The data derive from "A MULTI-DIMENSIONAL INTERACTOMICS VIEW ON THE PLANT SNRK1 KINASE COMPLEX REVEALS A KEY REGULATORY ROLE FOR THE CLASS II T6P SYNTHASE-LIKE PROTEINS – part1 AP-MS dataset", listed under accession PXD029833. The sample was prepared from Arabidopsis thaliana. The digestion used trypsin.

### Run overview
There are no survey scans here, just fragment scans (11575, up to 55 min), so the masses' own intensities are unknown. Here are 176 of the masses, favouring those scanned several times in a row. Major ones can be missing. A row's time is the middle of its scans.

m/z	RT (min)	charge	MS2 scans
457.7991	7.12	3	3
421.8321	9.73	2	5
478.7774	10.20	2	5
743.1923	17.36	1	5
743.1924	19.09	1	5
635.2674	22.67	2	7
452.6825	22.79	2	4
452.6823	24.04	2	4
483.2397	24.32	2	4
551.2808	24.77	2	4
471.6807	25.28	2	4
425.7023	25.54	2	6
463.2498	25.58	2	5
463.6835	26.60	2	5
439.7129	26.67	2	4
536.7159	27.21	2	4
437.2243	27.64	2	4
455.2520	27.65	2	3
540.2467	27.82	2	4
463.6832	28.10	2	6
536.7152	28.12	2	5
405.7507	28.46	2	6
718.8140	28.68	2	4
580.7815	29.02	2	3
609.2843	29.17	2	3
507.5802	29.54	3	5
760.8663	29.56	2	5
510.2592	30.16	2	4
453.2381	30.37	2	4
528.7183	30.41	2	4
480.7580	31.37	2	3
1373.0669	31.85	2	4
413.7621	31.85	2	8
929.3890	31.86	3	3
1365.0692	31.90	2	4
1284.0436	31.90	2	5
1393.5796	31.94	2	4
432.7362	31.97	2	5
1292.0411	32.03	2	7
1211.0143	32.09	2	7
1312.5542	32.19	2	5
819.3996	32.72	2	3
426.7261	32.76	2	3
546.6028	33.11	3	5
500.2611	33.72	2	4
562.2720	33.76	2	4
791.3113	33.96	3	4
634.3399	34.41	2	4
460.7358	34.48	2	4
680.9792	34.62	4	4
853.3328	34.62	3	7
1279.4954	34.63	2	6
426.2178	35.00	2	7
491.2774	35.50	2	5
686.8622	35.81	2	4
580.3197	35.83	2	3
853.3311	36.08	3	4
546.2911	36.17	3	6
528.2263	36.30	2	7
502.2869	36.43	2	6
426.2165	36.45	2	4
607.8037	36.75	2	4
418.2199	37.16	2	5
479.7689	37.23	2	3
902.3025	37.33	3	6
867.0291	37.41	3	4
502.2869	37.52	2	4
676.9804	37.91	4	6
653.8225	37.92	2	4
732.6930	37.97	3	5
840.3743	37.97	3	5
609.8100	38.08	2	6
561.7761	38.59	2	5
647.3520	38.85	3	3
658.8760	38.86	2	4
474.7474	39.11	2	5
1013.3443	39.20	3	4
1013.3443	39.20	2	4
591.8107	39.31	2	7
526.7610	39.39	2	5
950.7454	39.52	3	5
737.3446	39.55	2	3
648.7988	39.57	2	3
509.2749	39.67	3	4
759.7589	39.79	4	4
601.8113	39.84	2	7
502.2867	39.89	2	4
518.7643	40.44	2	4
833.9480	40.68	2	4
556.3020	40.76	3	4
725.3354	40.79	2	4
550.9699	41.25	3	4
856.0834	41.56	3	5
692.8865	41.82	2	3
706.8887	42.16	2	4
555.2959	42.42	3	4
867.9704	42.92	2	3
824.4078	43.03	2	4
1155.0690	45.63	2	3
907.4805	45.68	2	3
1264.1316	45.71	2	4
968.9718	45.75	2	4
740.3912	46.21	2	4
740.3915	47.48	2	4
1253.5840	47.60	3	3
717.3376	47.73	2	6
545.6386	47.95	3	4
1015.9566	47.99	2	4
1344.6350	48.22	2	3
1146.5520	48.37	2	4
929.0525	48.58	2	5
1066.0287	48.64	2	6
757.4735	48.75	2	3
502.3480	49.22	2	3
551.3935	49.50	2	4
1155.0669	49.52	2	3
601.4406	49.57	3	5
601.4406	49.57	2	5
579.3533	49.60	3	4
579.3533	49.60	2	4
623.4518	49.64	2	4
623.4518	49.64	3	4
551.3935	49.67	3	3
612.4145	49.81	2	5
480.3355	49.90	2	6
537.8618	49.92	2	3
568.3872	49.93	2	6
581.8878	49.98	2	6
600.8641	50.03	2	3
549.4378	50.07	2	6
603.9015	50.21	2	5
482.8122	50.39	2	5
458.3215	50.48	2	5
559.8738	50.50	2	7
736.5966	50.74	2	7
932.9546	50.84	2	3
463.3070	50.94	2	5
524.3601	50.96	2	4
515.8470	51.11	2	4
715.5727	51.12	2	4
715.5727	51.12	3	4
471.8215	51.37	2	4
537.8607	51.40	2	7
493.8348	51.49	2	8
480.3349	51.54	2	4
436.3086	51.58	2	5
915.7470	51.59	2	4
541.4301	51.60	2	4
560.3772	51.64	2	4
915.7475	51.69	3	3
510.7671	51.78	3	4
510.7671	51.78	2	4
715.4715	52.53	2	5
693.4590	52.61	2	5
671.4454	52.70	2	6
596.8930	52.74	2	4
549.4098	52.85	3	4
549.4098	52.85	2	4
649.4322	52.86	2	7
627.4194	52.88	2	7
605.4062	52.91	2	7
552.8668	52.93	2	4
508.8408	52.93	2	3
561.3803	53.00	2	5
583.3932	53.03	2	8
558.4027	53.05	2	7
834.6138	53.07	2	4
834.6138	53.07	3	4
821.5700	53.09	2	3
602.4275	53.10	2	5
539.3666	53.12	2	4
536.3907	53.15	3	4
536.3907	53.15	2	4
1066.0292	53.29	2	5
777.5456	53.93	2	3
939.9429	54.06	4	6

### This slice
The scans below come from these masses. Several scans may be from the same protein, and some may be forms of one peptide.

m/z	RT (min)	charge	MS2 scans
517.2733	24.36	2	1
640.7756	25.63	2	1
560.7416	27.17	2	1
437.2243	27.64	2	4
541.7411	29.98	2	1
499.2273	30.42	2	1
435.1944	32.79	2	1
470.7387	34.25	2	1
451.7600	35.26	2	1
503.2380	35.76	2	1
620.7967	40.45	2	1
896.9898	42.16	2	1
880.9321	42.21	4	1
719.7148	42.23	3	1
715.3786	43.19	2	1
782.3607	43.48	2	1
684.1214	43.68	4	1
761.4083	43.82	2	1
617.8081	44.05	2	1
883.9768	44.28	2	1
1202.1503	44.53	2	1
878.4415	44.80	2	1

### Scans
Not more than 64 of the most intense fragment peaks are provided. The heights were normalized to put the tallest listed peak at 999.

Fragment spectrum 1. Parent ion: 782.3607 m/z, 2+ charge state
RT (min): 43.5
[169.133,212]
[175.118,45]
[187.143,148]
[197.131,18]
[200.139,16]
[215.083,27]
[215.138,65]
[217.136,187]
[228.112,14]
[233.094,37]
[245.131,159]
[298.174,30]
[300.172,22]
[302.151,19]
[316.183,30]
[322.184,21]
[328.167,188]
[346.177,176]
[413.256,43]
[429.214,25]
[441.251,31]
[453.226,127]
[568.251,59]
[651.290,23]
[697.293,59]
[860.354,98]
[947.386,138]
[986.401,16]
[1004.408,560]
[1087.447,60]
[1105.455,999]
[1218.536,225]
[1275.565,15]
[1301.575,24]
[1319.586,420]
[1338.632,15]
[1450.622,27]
Peaks accounted for: 175.118 is y1; 322.184 is y2; 453.226 is y3; 568.251 is y4; 697.293 is y5; 860.354 is y6; 947.386 is y7; 1004.408 is y8; 1105.455 is y9; 1218.536 is y10; 1319.586 is y11; 1450.622 is y12; 245.131 is b2; 346.177 is b3; 986.401 is y8-H2O; 1087.447 is y9-H2O; 1301.575 is y11-H2O; 651.290 is y11-H2O^2; 328.167 is b3-H2O; 441.251 is b4-H2O; 217.136 is a2; 187.143 is int(TI-CO); 215.083 is int(MT-H2O); 215.138 is int(TI); 233.094 is int(MT); 298.174 is int(TIT-H2O); 316.183 is int(TIT)
Assignment: LMTITGSYEDMFR
Reliability: 99%

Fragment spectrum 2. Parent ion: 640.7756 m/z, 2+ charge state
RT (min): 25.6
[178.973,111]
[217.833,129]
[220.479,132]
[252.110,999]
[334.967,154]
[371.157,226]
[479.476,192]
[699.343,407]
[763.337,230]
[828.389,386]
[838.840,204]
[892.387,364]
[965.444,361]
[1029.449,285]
Peaks accounted for: 763.337 is y7; 892.387 is y8; 1029.449 is y9; 252.110 is b2; 699.343 is y7-CH4SO; 828.389 is y8-CH4SO; 965.444 is y9-CH4SO; 371.157 is b3-H2O
Assignment: NHHEGPDATM[+15.9949]R
Reliability: 90%

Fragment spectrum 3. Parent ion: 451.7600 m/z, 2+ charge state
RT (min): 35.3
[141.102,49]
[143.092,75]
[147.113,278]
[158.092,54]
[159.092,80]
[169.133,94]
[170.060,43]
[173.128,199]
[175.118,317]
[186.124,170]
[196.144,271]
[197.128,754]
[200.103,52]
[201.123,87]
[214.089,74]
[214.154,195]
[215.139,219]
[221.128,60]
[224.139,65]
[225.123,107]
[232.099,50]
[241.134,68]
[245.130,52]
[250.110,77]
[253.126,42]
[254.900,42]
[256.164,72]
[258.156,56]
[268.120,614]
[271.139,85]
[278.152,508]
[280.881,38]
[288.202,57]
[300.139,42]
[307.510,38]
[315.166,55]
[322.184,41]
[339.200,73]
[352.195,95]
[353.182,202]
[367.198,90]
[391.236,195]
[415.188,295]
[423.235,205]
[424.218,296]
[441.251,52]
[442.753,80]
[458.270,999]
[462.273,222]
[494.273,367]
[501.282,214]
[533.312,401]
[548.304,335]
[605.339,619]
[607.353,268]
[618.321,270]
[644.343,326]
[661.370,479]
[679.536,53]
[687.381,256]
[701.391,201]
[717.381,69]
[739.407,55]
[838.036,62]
Peaks accounted for: 147.113 is y1; 278.152 is y2; 391.236 is y3; 462.273 is y4; 533.312 is y5; 661.370 is y6; 644.343 is y6-NH3; 224.139 is b2-H2O; 225.123 is b2-NH3; 352.195 is b3-H2O; 353.182 is b3-NH3; 423.235 is b4-H2O; 424.218 is b4-NH3; 494.273 is b5-H2O; 607.353 is b6-H2O; 214.154 is a2; 442.753 is precursor-H2O^2; 256.164 is int(AAI); 271.139 is int(QAA)
Assignment: QIQAAIMK
Reliability: 99%

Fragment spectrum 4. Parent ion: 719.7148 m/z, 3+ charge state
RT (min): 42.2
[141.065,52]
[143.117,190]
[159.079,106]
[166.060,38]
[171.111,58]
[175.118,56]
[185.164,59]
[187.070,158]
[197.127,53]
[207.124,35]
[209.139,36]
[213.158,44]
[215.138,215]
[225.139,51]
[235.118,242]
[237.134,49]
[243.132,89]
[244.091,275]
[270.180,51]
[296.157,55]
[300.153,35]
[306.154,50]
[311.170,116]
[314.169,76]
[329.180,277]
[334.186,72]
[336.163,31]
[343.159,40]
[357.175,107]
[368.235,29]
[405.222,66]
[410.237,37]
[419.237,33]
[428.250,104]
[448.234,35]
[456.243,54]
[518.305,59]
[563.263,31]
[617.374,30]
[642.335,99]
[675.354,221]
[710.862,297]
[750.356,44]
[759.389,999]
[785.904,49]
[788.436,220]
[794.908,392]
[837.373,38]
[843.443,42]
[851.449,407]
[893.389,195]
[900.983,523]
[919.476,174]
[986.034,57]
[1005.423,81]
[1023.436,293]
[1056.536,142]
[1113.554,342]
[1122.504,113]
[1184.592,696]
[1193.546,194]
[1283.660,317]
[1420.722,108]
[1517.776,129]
Peaks accounted for: 175.118 is y1; 675.354 is y6; 788.436 is y7; 919.476 is y8; 1056.536 is y9; 1113.554 is y10; 1184.592 is y11; 1283.660 is y12; 642.335 is y12^2; 1420.722 is y13; 710.862 is y13^2; 1517.776 is y14; 759.389 is y14^2; 794.908 is y15^2; 851.449 is y16^2; 900.983 is y17^2; 986.034 is y19^2; 187.070 is b2; 244.091 is b3; 357.175 is b4; 456.243 is b5; 785.904 is y15-H2O^2; 329.180 is a4; 428.250 is a5; 143.117 is int(GI-CO); 171.111 is int(GI); 185.164 is int(IV-CO); 207.124 is int(PH-CO); 209.139 is int(HV-CO); 213.158 is int(IV); 235.118 is int(PH); 237.134 is int(HV); 270.180 is int(GIV); 300.153 is int(EGI); 306.154 is int(APH); 334.186 is int(PHV); 405.222 is int(APHV); 419.237 is int(IAPH)
Assignment: GEGIVIAPHVAGHMLGGSIWR
Reliability: 99%

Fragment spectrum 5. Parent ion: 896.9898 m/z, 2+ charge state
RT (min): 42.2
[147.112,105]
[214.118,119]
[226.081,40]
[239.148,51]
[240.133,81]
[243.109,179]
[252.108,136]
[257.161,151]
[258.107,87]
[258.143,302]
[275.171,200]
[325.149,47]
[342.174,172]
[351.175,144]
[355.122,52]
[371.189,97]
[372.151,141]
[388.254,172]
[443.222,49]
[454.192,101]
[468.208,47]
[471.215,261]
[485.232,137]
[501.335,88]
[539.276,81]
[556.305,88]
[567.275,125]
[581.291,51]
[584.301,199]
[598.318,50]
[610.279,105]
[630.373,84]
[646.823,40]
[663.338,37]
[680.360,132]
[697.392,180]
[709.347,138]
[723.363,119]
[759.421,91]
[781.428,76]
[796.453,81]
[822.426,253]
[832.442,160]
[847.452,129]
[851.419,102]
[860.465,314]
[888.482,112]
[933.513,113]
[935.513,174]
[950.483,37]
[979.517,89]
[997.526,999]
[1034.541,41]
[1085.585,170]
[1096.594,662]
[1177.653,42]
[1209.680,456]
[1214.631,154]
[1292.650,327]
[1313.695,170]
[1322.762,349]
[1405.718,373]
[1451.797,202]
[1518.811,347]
Peaks accounted for: 147.112 is y1; 275.171 is y2; 388.254 is y3; 501.335 is y4; 630.373 is y5; 759.421 is y6; 860.465 is y7; 997.526 is y8; 1096.594 is y9; 1209.680 is y10; 1322.762 is y11; 1451.797 is y12; 847.452 is y14^2; 214.118 is b2; 342.174 is b3; 471.215 is b4; 584.301 is b5; 697.392 is b6; 796.453 is b7; 933.513 is b8; 1292.650 is b11; 646.823 is b11^2; 1405.718 is b12; 1518.811 is b13; 257.161 is y2-H2O; 258.143 is y2-NH3; 979.517 is y8-H2O; 781.428 is y13-H2O^2; 325.149 is b3-NH3; 454.192 is b4-NH3; 567.275 is b5-NH3; 680.360 is b6-NH3; 443.222 is a4; 556.305 is a5; 888.482 is precursor-NH3^2; 243.109 is int(NQ); 258.107 is int(QE); 371.189 is int(QEL); 372.151 is int(NQE); 485.232 is int(NQEL)
Assignment: VNQELLVHTEELLQK
Reliability: 99%

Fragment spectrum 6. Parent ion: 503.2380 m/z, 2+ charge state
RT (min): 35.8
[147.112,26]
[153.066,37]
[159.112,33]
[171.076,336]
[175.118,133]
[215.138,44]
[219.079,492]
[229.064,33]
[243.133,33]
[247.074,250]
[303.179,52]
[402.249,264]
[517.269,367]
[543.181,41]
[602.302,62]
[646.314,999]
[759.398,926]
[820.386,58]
Peaks accounted for: 175.118 is y1; 303.179 is y2; 402.249 is y3; 517.269 is y4; 646.314 is y5; 759.398 is y6; 247.074 is b2; 229.064 is b2-H2O; 219.079 is a2; 215.138 is int(IE-CO); 243.133 is int(IE)
Assignment: DMIEDVQR
Reliability: 99%

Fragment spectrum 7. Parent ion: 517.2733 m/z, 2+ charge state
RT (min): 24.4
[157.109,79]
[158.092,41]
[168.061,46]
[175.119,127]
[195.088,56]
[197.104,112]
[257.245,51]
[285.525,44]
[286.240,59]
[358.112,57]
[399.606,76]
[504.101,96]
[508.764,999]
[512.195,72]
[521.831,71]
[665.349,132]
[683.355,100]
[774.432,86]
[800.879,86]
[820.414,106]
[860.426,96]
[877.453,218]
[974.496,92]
Peaks accounted for: 175.119 is y1; 683.355 is y7; 820.414 is y8; 877.453 is y9; 665.349 is b7; 157.109 is y1-H2O; 158.092 is y1-NH3; 860.426 is y9-NH3; 197.104 is b2-NH3; 508.764 is precursor-NH3^2; 195.088 is int(GH)
Assignment: RGHVSAGHGR
Reliability: 99%

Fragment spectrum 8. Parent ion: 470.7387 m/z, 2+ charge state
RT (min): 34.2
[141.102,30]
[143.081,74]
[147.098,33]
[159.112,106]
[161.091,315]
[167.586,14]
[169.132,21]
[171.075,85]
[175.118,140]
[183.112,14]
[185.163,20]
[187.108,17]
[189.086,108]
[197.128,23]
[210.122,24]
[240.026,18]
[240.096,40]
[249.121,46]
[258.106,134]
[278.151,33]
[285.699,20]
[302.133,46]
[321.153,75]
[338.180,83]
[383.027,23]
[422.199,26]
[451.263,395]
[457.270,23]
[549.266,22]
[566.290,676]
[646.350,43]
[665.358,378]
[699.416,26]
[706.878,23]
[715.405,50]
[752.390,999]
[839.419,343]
Peaks accounted for: 175.118 is y1; 338.180 is y2; 451.263 is y3; 566.290 is y4; 665.358 is y5; 752.390 is y6; 839.419 is y7; 189.086 is b2; 321.153 is y2-NH3; 549.266 is y4-NH3; 171.075 is b2-H2O; 258.106 is b3-H2O; 161.091 is a2; 159.112 is int(SV-CO); 187.108 is int(SV); 302.133 is int(SVD)
Assignment: TSSVDLYR
Reliability: 99%

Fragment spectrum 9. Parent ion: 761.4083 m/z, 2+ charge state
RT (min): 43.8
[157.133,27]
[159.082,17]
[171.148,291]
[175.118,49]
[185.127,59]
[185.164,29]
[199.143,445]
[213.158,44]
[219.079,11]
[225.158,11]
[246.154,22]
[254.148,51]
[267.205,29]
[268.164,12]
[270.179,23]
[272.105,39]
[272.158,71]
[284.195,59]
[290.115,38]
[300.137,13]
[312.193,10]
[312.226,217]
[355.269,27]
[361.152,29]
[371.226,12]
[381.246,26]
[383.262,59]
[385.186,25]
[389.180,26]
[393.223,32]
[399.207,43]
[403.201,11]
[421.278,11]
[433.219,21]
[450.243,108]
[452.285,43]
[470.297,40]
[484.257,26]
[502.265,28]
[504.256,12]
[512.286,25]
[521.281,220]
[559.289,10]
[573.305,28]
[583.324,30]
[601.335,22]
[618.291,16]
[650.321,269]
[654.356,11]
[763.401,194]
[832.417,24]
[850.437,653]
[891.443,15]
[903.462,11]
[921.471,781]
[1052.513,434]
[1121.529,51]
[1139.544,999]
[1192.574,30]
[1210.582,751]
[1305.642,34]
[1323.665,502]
Peaks accounted for: 175.118 is y1; 246.154 is y2; 393.223 is y3; 450.243 is y4; 521.281 is y5; 650.321 is y6; 763.401 is y7; 850.437 is y8; 921.471 is y9; 1052.513 is y10; 1139.544 is y11; 1210.582 is y12; 1323.665 is y13; 199.143 is b2; 312.226 is b3; 383.262 is b4; 470.297 is b5; 601.335 is b6; 433.219 is y4-NH3; 504.256 is y5-NH3; 903.462 is y9-H2O; 1121.529 is y11-H2O; 1192.574 is y12-H2O; 1305.642 is y13-H2O; 452.285 is b5-H2O; 583.324 is b6-H2O; 654.356 is b7-H2O; 171.148 is a2; 355.269 is a4; 157.133 is int(LA-CO); 185.127 is int(LA); 185.164 is int(VL-CO); 213.158 is int(VL); 219.079 is int(SM); 254.148 is int(LAS-H2O); 272.105 is int(ASM-H2O); 272.158 is int(LAS); 284.195 is int(VLA); 290.115 is int(ASM); 361.152 is int(ASMA); 371.226 is int(VLAS); 403.201 is int(LASM)
Assignment: VVLASMASLEAGFAR
Reliability: 99%

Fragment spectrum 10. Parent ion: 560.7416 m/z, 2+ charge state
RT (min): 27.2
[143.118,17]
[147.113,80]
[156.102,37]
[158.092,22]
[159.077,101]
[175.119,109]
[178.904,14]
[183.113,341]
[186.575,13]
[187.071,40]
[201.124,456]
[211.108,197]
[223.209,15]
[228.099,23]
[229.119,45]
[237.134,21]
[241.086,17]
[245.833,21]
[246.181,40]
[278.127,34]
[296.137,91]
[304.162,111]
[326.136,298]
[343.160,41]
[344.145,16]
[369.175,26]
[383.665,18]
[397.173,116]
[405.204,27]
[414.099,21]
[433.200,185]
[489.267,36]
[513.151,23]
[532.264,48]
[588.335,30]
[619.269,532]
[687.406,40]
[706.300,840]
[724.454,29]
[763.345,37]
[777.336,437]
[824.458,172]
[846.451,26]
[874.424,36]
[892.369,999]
Peaks accounted for: 175.119 is y1; 304.162 is y2; 433.200 is y3; 619.269 is y5; 706.300 is y6; 777.336 is y7; 892.369 is y8; 229.119 is b2; 344.145 is b3; 158.092 is y1-NH3; 211.108 is b2-H2O; 326.136 is b3-H2O; 397.173 is b4-H2O; 201.124 is a2; 159.077 is int(AS); 187.071 is int(DA)
Assignment: EVDASGEEER
Reliability: 99%

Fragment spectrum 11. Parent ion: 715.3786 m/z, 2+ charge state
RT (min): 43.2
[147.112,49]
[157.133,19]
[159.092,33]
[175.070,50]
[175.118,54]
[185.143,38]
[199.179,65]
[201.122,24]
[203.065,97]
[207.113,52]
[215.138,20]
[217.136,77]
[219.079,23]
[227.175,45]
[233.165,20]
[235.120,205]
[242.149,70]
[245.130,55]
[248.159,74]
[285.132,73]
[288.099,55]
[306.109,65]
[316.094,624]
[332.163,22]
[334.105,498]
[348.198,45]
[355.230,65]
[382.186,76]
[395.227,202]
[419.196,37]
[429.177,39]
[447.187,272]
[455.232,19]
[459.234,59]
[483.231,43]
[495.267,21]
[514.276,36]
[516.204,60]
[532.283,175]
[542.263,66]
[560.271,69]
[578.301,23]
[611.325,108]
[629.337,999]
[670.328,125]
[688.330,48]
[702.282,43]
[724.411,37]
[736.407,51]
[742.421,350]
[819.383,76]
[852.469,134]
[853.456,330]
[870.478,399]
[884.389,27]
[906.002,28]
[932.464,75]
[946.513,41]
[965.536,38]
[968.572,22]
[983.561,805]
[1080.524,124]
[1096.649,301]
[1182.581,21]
Peaks accounted for: 147.112 is y1; 248.159 is y2; 395.227 is y3; 532.283 is y4; 629.337 is y5; 742.421 is y6; 870.478 is y7; 983.561 is y8; 1096.649 is y9; 203.065 is b2; 334.105 is b3; 447.187 is b4; 560.271 is b5; 688.330 is b6; 1182.581 is b10; 514.276 is y4-H2O; 611.325 is y5-H2O; 724.411 is y6-H2O; 852.469 is y7-H2O; 853.456 is y7-NH3; 316.094 is b3-H2O; 429.177 is b4-H2O; 542.263 is b5-H2O; 175.070 is a2; 306.109 is a3; 419.196 is a4; 199.179 is int(LL-CO); 217.136 is int(ML-CO); 219.079 is int(SM); 227.175 is int(LL); 235.120 is int(PH); 242.149 is int(LQ); 245.130 is int(ML); 285.132 is int(HF); 332.163 is int(SML); 355.230 is int(LLQ); 382.186 is int(PHF); 483.231 is int(PHFT); 495.267 is int(LPHF)
Assignment: DSMLLQLPHFTK
Reliability: 99%

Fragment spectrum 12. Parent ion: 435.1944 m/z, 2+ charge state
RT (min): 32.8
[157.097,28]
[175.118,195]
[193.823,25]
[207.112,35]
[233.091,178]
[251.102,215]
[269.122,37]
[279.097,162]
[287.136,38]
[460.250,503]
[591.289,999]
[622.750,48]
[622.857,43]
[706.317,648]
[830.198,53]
Peaks accounted for: 175.118 is y1; 460.250 is y4; 591.289 is y5; 706.317 is y6; 279.097 is b2; 287.136 is y2-NH3; 251.102 is a2; 157.097 is int(GV)
Assignment: YDMGVER
Reliability: 98%

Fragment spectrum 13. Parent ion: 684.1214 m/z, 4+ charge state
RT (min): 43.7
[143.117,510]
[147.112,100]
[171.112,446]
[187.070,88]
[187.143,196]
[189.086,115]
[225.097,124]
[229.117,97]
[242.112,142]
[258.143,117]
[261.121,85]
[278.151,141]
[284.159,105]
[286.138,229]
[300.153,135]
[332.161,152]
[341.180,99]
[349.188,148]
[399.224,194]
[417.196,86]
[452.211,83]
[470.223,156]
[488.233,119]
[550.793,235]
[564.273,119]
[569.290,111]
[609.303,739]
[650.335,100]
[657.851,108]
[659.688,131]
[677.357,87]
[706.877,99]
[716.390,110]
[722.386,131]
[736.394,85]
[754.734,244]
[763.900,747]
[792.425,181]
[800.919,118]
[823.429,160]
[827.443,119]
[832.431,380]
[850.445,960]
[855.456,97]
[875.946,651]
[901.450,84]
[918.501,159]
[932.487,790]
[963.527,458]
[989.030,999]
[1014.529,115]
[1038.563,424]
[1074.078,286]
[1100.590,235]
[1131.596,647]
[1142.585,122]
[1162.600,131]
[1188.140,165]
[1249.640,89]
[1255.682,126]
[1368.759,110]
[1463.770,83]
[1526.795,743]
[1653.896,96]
Peaks accounted for: 147.112 is y1; 278.151 is y2; 349.188 is y3; 609.303 is y5; 722.386 is y6; 850.445 is y8; 963.527 is y9; 1100.590 is y10; 550.793 is y10^2; 1526.795 is y14; 763.900 is y14^2; 832.431 is y15^2; 875.946 is y16^2; 932.487 is y17^2; 989.030 is y18^2; 659.688 is y18^3; 1038.563 is y19^2; 1074.078 is y20^2; 716.390 is y20^3; 1131.596 is y21^2; 754.734 is y21^3; 1188.140 is y22^2; 792.425 is y22^3; 171.112 is b2; 258.143 is b3; 332.161 is y3-NH3; 823.429 is y15-H2O^2; 341.180 is b4-H2O; 569.290 is b6-H2O; 143.117 is a2; 187.070 is int(DA); 189.086 is int(ST); 225.097 is int(SH); 229.117 is int(ID); 261.121 is int(PY); 286.138 is int(DAV); 300.153 is int(IDA); 399.224 is int(IDAV); 417.196 is int(STID); 564.273 is int(PDTLH); 677.357 is int(PDTLHI)
Assignment: VASTIDAVLLSHPDTLHIGALPYAMK
Reliability: 99%

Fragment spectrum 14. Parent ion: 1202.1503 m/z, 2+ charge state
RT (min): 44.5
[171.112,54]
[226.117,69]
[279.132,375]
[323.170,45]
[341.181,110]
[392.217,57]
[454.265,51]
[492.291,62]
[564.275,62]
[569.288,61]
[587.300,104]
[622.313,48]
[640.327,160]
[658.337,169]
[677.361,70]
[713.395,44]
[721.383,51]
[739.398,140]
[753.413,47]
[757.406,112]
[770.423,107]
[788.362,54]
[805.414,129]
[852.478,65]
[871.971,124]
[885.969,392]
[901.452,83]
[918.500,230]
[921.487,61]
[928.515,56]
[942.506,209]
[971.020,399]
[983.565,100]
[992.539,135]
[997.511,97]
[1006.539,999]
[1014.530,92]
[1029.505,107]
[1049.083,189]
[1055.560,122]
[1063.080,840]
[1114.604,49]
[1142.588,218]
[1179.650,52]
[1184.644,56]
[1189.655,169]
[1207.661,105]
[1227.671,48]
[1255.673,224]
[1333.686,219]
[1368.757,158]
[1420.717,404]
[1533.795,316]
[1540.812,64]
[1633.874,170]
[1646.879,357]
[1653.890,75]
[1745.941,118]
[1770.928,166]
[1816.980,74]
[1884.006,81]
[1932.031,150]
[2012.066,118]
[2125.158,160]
Against scan 13, the neutral mass is about 330.17 Da lighter. Recurring here: that scan's b2. Shifted by that mass: scan 13's y5 to 279.132 (y2 here), y6 to 392.217 (y3 here), y10 to 770.423 (y7 here).
Peaks accounted for: 279.132 is y2; 392.217 is y3; 770.423 is y7; 1333.686 is y12; 1420.717 is y13; 1533.795 is y14; 1646.879 is y15; 1745.941 is y16; 1816.980 is y17; 1932.031 is y18; 171.112 is b2; 587.300 is b6; 658.337 is b7; 757.406 is b8; 983.565 is b10; 1207.661 is b12; 1633.874 is b16; 1770.928 is b17; 885.969 is b17^2; 1884.006 is b18; 942.506 is b18^2; 971.020 is b19^2; 2012.066 is b20; 1006.539 is b20^2; 2125.158 is b21; 1063.080 is b21^2; 341.181 is b4-H2O; 454.265 is b5-H2O; 569.288 is b6-H2O; 640.327 is b7-H2O; 739.398 is b8-H2O; 852.478 is b9-H2O; 1189.655 is b12-H2O; 564.275 is int(PDTLH); 677.361 is int(PDTLHI)
Assignment: VASTIDAVLLSHPDTLHIGALPY
Reliability: 99%

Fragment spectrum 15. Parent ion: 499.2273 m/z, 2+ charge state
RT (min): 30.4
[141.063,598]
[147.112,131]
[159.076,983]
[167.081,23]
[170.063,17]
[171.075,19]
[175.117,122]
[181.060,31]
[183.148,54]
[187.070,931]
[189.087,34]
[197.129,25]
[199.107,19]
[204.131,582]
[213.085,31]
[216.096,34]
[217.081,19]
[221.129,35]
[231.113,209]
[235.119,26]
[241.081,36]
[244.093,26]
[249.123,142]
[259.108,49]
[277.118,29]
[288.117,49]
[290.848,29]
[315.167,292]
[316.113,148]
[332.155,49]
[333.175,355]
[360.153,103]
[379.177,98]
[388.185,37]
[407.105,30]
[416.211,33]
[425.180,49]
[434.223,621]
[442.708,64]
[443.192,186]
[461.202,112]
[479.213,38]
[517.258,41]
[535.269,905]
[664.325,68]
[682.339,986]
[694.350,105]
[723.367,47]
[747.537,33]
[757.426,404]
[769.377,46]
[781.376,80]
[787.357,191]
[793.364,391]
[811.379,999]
Peaks accounted for: 147.112 is y1; 204.131 is y2; 333.175 is y3; 434.223 is y4; 535.269 is y5; 682.339 is y6; 811.379 is y7; 187.070 is b2; 316.113 is b3; 315.167 is y3-H2O; 416.211 is y4-H2O; 517.258 is y5-H2O; 664.325 is y6-H2O; 793.364 is y7-H2O; 159.076 is a2; 288.117 is a3; 221.129 is int(FT-CO); 231.113 is int(FT-H2O); 249.123 is int(FT); 259.108 is int(EF-H2O); 277.118 is int(EF); 479.213 is int(EFTT)
Assignment: GEEFTTEGK
Reliability: 99%

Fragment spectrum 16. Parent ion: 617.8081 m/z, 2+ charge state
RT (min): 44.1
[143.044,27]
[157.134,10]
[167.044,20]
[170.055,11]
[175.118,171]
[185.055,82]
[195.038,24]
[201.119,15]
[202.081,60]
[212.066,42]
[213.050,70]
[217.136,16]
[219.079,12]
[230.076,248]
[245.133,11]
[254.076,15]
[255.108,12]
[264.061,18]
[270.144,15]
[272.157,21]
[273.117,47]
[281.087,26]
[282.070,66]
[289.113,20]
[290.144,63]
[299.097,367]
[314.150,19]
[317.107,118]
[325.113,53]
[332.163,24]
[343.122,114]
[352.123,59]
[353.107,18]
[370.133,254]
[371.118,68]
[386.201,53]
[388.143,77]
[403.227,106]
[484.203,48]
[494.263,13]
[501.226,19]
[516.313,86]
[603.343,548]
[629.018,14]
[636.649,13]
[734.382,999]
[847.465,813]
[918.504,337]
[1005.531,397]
Peaks accounted for: 175.118 is y1; 290.144 is y2; 403.227 is y3; 516.313 is y4; 603.343 is y5; 734.382 is y6; 847.465 is y7; 918.504 is y8; 1005.531 is y9; 230.076 is b2; 317.107 is b3; 388.143 is b4; 501.226 is b5; 273.117 is y2-NH3; 386.201 is y3-NH3; 494.263 is y9-H2O^2; 212.066 is b2-H2O; 213.050 is b2-NH3; 299.097 is b3-H2O; 370.133 is b4-H2O; 371.118 is b4-NH3; 484.203 is b5-NH3; 202.081 is a2; 289.113 is a3; 219.079 is int(MS); 272.157 is int(SAL); 314.150 is int(LMS-H2O); 332.163 is int(LMS)
Assignment: DNSALMSILDR
Reliability: 99%

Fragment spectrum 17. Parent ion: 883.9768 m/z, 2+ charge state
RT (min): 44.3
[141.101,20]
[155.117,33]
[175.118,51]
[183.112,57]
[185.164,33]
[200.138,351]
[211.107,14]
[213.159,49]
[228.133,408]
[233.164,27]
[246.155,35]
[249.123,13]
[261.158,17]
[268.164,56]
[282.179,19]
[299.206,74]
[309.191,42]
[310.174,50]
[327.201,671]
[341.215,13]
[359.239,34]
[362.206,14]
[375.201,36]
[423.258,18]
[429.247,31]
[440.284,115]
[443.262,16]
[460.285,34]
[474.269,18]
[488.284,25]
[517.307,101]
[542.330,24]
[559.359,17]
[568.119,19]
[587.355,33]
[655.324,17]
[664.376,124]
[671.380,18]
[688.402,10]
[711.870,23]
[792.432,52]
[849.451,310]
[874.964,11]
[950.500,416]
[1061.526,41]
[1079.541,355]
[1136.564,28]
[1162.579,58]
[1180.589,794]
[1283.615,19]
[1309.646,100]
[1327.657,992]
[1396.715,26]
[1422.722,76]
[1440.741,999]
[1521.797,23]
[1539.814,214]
Peaks accounted for: 175.118 is y1; 246.155 is y2; 359.239 is y3; 460.285 is y4; 517.307 is y5; 664.376 is y6; 792.432 is y7; 849.451 is y8; 950.500 is y9; 1079.541 is y10; 1180.589 is y11; 1327.657 is y12; 1440.741 is y13; 1539.814 is y14; 228.133 is b2; 327.201 is b3; 440.284 is b4; 587.355 is b5; 688.402 is b6; 1521.797 is b14; 443.262 is y4-NH3; 1061.526 is y10-H2O; 1162.579 is y11-H2O; 1309.646 is y12-H2O; 655.324 is y12-H2O^2; 1422.722 is y13-H2O; 711.870 is y13-H2O^2; 211.107 is b2-NH3; 309.191 is b3-H2O; 310.174 is b3-NH3; 423.258 is b4-NH3; 200.138 is a2; 299.206 is a3; 559.359 is a5; 874.964 is precursor-H2O^2; 185.164 is int(LV-CO); 213.159 is int(LV); 233.164 is int(LF-CO); 249.123 is int(FT); 261.158 is int(LF); 362.206 is int(LFT)
Assignment: NLVLFTETGQFGTLAR
Reliability: 99%

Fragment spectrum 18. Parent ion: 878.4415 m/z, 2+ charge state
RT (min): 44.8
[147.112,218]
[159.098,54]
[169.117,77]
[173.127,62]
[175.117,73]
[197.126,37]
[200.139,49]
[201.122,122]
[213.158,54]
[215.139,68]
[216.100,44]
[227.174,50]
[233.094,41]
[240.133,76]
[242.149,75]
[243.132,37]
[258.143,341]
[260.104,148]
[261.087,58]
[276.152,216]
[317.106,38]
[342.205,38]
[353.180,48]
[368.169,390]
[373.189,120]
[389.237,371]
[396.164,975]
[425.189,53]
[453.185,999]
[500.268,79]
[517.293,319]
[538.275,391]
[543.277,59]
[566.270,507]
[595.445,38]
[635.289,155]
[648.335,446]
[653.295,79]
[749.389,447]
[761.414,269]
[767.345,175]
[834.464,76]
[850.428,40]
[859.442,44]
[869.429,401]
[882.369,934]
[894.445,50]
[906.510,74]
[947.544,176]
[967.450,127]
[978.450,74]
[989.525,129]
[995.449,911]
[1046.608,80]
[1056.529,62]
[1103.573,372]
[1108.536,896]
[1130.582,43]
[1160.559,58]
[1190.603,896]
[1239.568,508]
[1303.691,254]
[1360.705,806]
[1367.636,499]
Peaks accounted for: 147.112 is y1; 276.152 is y2; 389.237 is y3; 517.293 is y4; 648.335 is y5; 761.414 is y6; 989.525 is y8; 1103.573 is y9; 1190.603 is y10; 1303.691 is y11; 1360.705 is y12; 749.389 is y13^2; 396.164 is b3; 453.185 is b4; 566.270 is b5; 653.295 is b6; 767.345 is b7; 882.369 is b8; 995.449 is b9; 1108.536 is b10; 1239.568 is b11; 1367.636 is b12; 258.143 is y2-H2O; 500.268 is y4-NH3; 543.277 is y9-H2O^2; 635.289 is b6-H2O; 368.169 is a3; 425.189 is a4; 538.275 is a5; 869.429 is precursor-H2O^2; 173.127 is int(LS-CO); 201.122 is int(LS); 215.139 is int(LE-CO); 227.174 is int(IL); 242.149 is int(QL); 243.132 is int(LE); 260.104 is int(MQ); 317.106 is int(SND); 373.189 is int(LMQ)
Assignment: [-17.0265]-QFHGLSNDILMQLEK
Reliability: 99%

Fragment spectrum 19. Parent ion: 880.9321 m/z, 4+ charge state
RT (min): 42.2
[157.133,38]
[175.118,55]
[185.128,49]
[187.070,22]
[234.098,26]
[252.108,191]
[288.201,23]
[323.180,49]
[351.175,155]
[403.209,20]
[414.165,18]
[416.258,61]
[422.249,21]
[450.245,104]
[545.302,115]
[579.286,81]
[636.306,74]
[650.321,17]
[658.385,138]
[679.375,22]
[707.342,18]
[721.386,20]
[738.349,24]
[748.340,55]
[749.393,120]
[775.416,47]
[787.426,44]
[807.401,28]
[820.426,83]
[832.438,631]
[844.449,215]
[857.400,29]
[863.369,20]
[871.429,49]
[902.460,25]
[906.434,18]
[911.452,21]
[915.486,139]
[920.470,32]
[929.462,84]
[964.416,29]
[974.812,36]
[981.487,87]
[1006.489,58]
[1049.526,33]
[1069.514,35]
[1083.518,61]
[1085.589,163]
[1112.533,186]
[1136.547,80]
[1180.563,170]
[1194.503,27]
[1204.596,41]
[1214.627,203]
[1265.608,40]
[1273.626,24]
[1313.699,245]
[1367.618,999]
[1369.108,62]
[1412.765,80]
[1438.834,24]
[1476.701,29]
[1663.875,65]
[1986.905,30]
Peaks accounted for: 175.118 is y1; 679.375 is y5; 1083.518 is y9; 1180.563 is y10; 1069.514 is y18^2; 1273.626 is y22^2; 1136.547 is y29^3; 185.128 is b2; 1112.533 is b9; 738.349 is b19^3; 157.133 is a2
Assignment: IASYYYITHGTIATYN[+0.9840]EHLKPTMGDIDLYR
Reliability: 60%
Other possibilities: anything else, 40%

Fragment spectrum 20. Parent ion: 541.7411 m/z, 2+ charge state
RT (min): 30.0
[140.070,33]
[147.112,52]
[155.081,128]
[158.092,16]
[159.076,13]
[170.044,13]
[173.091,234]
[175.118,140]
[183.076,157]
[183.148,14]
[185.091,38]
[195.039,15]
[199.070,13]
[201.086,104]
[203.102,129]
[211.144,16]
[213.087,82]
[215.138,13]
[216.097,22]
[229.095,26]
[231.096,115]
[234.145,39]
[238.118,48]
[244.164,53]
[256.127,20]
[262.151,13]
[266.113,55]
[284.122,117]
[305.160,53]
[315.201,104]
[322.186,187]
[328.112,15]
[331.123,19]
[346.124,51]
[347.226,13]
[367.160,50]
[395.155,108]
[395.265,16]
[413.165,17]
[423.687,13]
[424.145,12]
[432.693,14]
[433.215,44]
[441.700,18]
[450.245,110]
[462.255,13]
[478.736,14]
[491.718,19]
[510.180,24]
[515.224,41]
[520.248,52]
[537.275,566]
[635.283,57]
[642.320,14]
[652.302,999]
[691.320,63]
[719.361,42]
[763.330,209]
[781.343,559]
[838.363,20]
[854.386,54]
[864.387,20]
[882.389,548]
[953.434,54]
Peaks accounted for: 175.118 is y1; 322.186 is y2; 450.245 is y3; 537.275 is y4; 652.302 is y5; 781.343 is y6; 882.389 is y7; 441.700 is y7^2; 953.434 is y8; 201.086 is b2; 158.092 is y1-NH3; 305.160 is y2-NH3; 433.215 is y3-NH3; 520.248 is y4-NH3; 763.330 is y6-H2O; 864.387 is y7-H2O; 432.693 is y7-H2O^2; 183.076 is b2-H2O; 284.122 is b3-H2O; 413.165 is b4-H2O; 173.091 is a2; 203.102 is int(TE-CO); 213.087 is int(TE-H2O); 216.097 is int(SQ); 231.096 is int(TE); 328.112 is int(TED-H2O); 331.123 is int(DSQ); 346.124 is int(TED)
Assignment: EATEDSQFR
Reliability: 99%

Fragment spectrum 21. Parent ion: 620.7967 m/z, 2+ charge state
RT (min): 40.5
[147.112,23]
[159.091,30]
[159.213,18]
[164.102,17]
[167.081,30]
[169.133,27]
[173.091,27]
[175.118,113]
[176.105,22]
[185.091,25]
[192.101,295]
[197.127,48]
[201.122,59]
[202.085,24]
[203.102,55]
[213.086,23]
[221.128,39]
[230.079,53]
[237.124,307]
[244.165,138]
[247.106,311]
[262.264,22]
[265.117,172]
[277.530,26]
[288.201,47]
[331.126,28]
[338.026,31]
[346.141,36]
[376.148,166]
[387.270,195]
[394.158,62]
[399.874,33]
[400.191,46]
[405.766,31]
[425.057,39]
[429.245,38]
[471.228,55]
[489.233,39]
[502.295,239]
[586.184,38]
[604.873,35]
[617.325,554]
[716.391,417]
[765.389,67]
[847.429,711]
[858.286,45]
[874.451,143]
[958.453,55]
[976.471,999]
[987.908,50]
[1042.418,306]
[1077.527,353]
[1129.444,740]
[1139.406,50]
Peaks accounted for: 175.118 is y1; 288.201 is y2; 387.270 is y3; 502.295 is y4; 617.325 is y5; 716.391 is y6; 847.429 is y7; 976.471 is y8; 1077.527 is y9; 265.117 is b2; 394.158 is b3; 958.453 is y8-H2O; 247.106 is b2-H2O; 376.148 is b3-H2O; 237.124 is a2; 346.141 is int(MVD)
Assignment: YTEMVDDVIR
Reliability: 99%

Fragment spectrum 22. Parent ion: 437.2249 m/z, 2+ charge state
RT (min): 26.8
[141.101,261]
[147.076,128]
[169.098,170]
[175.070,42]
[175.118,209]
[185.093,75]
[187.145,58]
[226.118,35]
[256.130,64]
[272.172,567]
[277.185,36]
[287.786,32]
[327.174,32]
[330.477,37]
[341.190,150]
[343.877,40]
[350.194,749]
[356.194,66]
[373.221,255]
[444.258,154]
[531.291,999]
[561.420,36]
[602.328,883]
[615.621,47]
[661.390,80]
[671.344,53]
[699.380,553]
Peaks accounted for: 175.118 is y1; 373.221 is y3; 444.258 is y4; 531.291 is y5; 602.328 is y6; 699.380 is y7; 350.194 is y7^2; 175.070 is b2; 356.194 is y3-NH3; 341.190 is y7-H2O^2; 147.076 is a2; 141.101 is int(PA-CO); 169.098 is int(PA); 185.093 is int(SP); 256.130 is int(SPA)
Assignment: SSPASAPTR
Reliability: 99%

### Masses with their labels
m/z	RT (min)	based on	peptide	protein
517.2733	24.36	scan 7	RGHVSAGHGR	RPL27AB (or a close relative)
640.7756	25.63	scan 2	NHHEGPDATM[+15.9949]R	BRR2A
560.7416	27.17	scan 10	EVDASGEEER	hypothetical protein (A0A7G2E4G7)
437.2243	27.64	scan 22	SSPASAPTR	At5g47890
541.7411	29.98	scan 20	EATEDSQFR	BRO1
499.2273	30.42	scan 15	GEEFTTEGK	T23E23.10 (Q9LRA0)
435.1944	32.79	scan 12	YDMGVER	At5g47890
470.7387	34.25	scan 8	TSSVDLYR	BRO1
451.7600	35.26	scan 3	QIQAAIMK	BRO1
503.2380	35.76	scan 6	DMIEDVQR	BRO1
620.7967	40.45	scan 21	YTEMVDDVIR	BRO1
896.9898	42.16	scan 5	VNQELLVHTEELLQK	BRO1
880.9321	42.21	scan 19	IASYYYITHGTIATYN[+0.9840]EHLKPTMGDIDLYR (uncertain)	BRR2A, if the peptide is right
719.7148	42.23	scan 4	GEGIVIAPHVAGHMLGGSIWR	CPSF100
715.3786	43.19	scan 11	DSMLLQLPHFTK	BRR2A (or a close relative)
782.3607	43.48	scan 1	LMTITGSYEDMFR	BRO1
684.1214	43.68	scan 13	VASTIDAVLLSHPDTLHIGALPYAMK	CPSF100
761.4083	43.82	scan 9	VVLASMASLEAGFAR	CPSF100
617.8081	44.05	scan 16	DNSALMSILDR	BRO1
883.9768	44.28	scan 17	NLVLFTETGQFGTLAR	CPSF100
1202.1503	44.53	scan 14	VASTIDAVLLSHPDTLHIGALPY	CPSF100
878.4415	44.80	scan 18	[-17.0265]-QFHGLSNDILMQLEK	BRR2A

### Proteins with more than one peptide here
- Scans 1, 3, 5, 6, 8, 16, 20 and 21: 8 peptides of Vacuolar-sorting protein BRO1 (BRO1, F4HXZ1). These scans cover residues 18-25, 381-390, 458-481, 527-537, 599-611, 664-671 and 713-720 of its 846 residues.
- Scans 2, 11 and 18: 3 peptides of DExH-box ATP-dependent RNA helicase DExH12 (BRR2A, Q9SYP1). These scans cover residues 1155-1169, 1390-1400 and 1984-1995 of its 2171 residues. 1 of the peptides could also come from a close relative. Scan 19 may belong here too.
- Scans 4, 9, 13, 14 and 17: 5 peptides of Cleavage and polyadenylation specificity factor subunit 2 (CPSF100, Q9LKF9). These scans cover residues 51-76, 141-161, 323-337 and 349-364 of its 739 residues.
- Scans 12 and 22: 2 peptides of NADH dehydrogenase [ubiquinone] 1 alpha subcomplex subunit 2 (At5g47890, Q9FIJ2). These scans cover residues 21-29 and 64-70 of its 97 residues.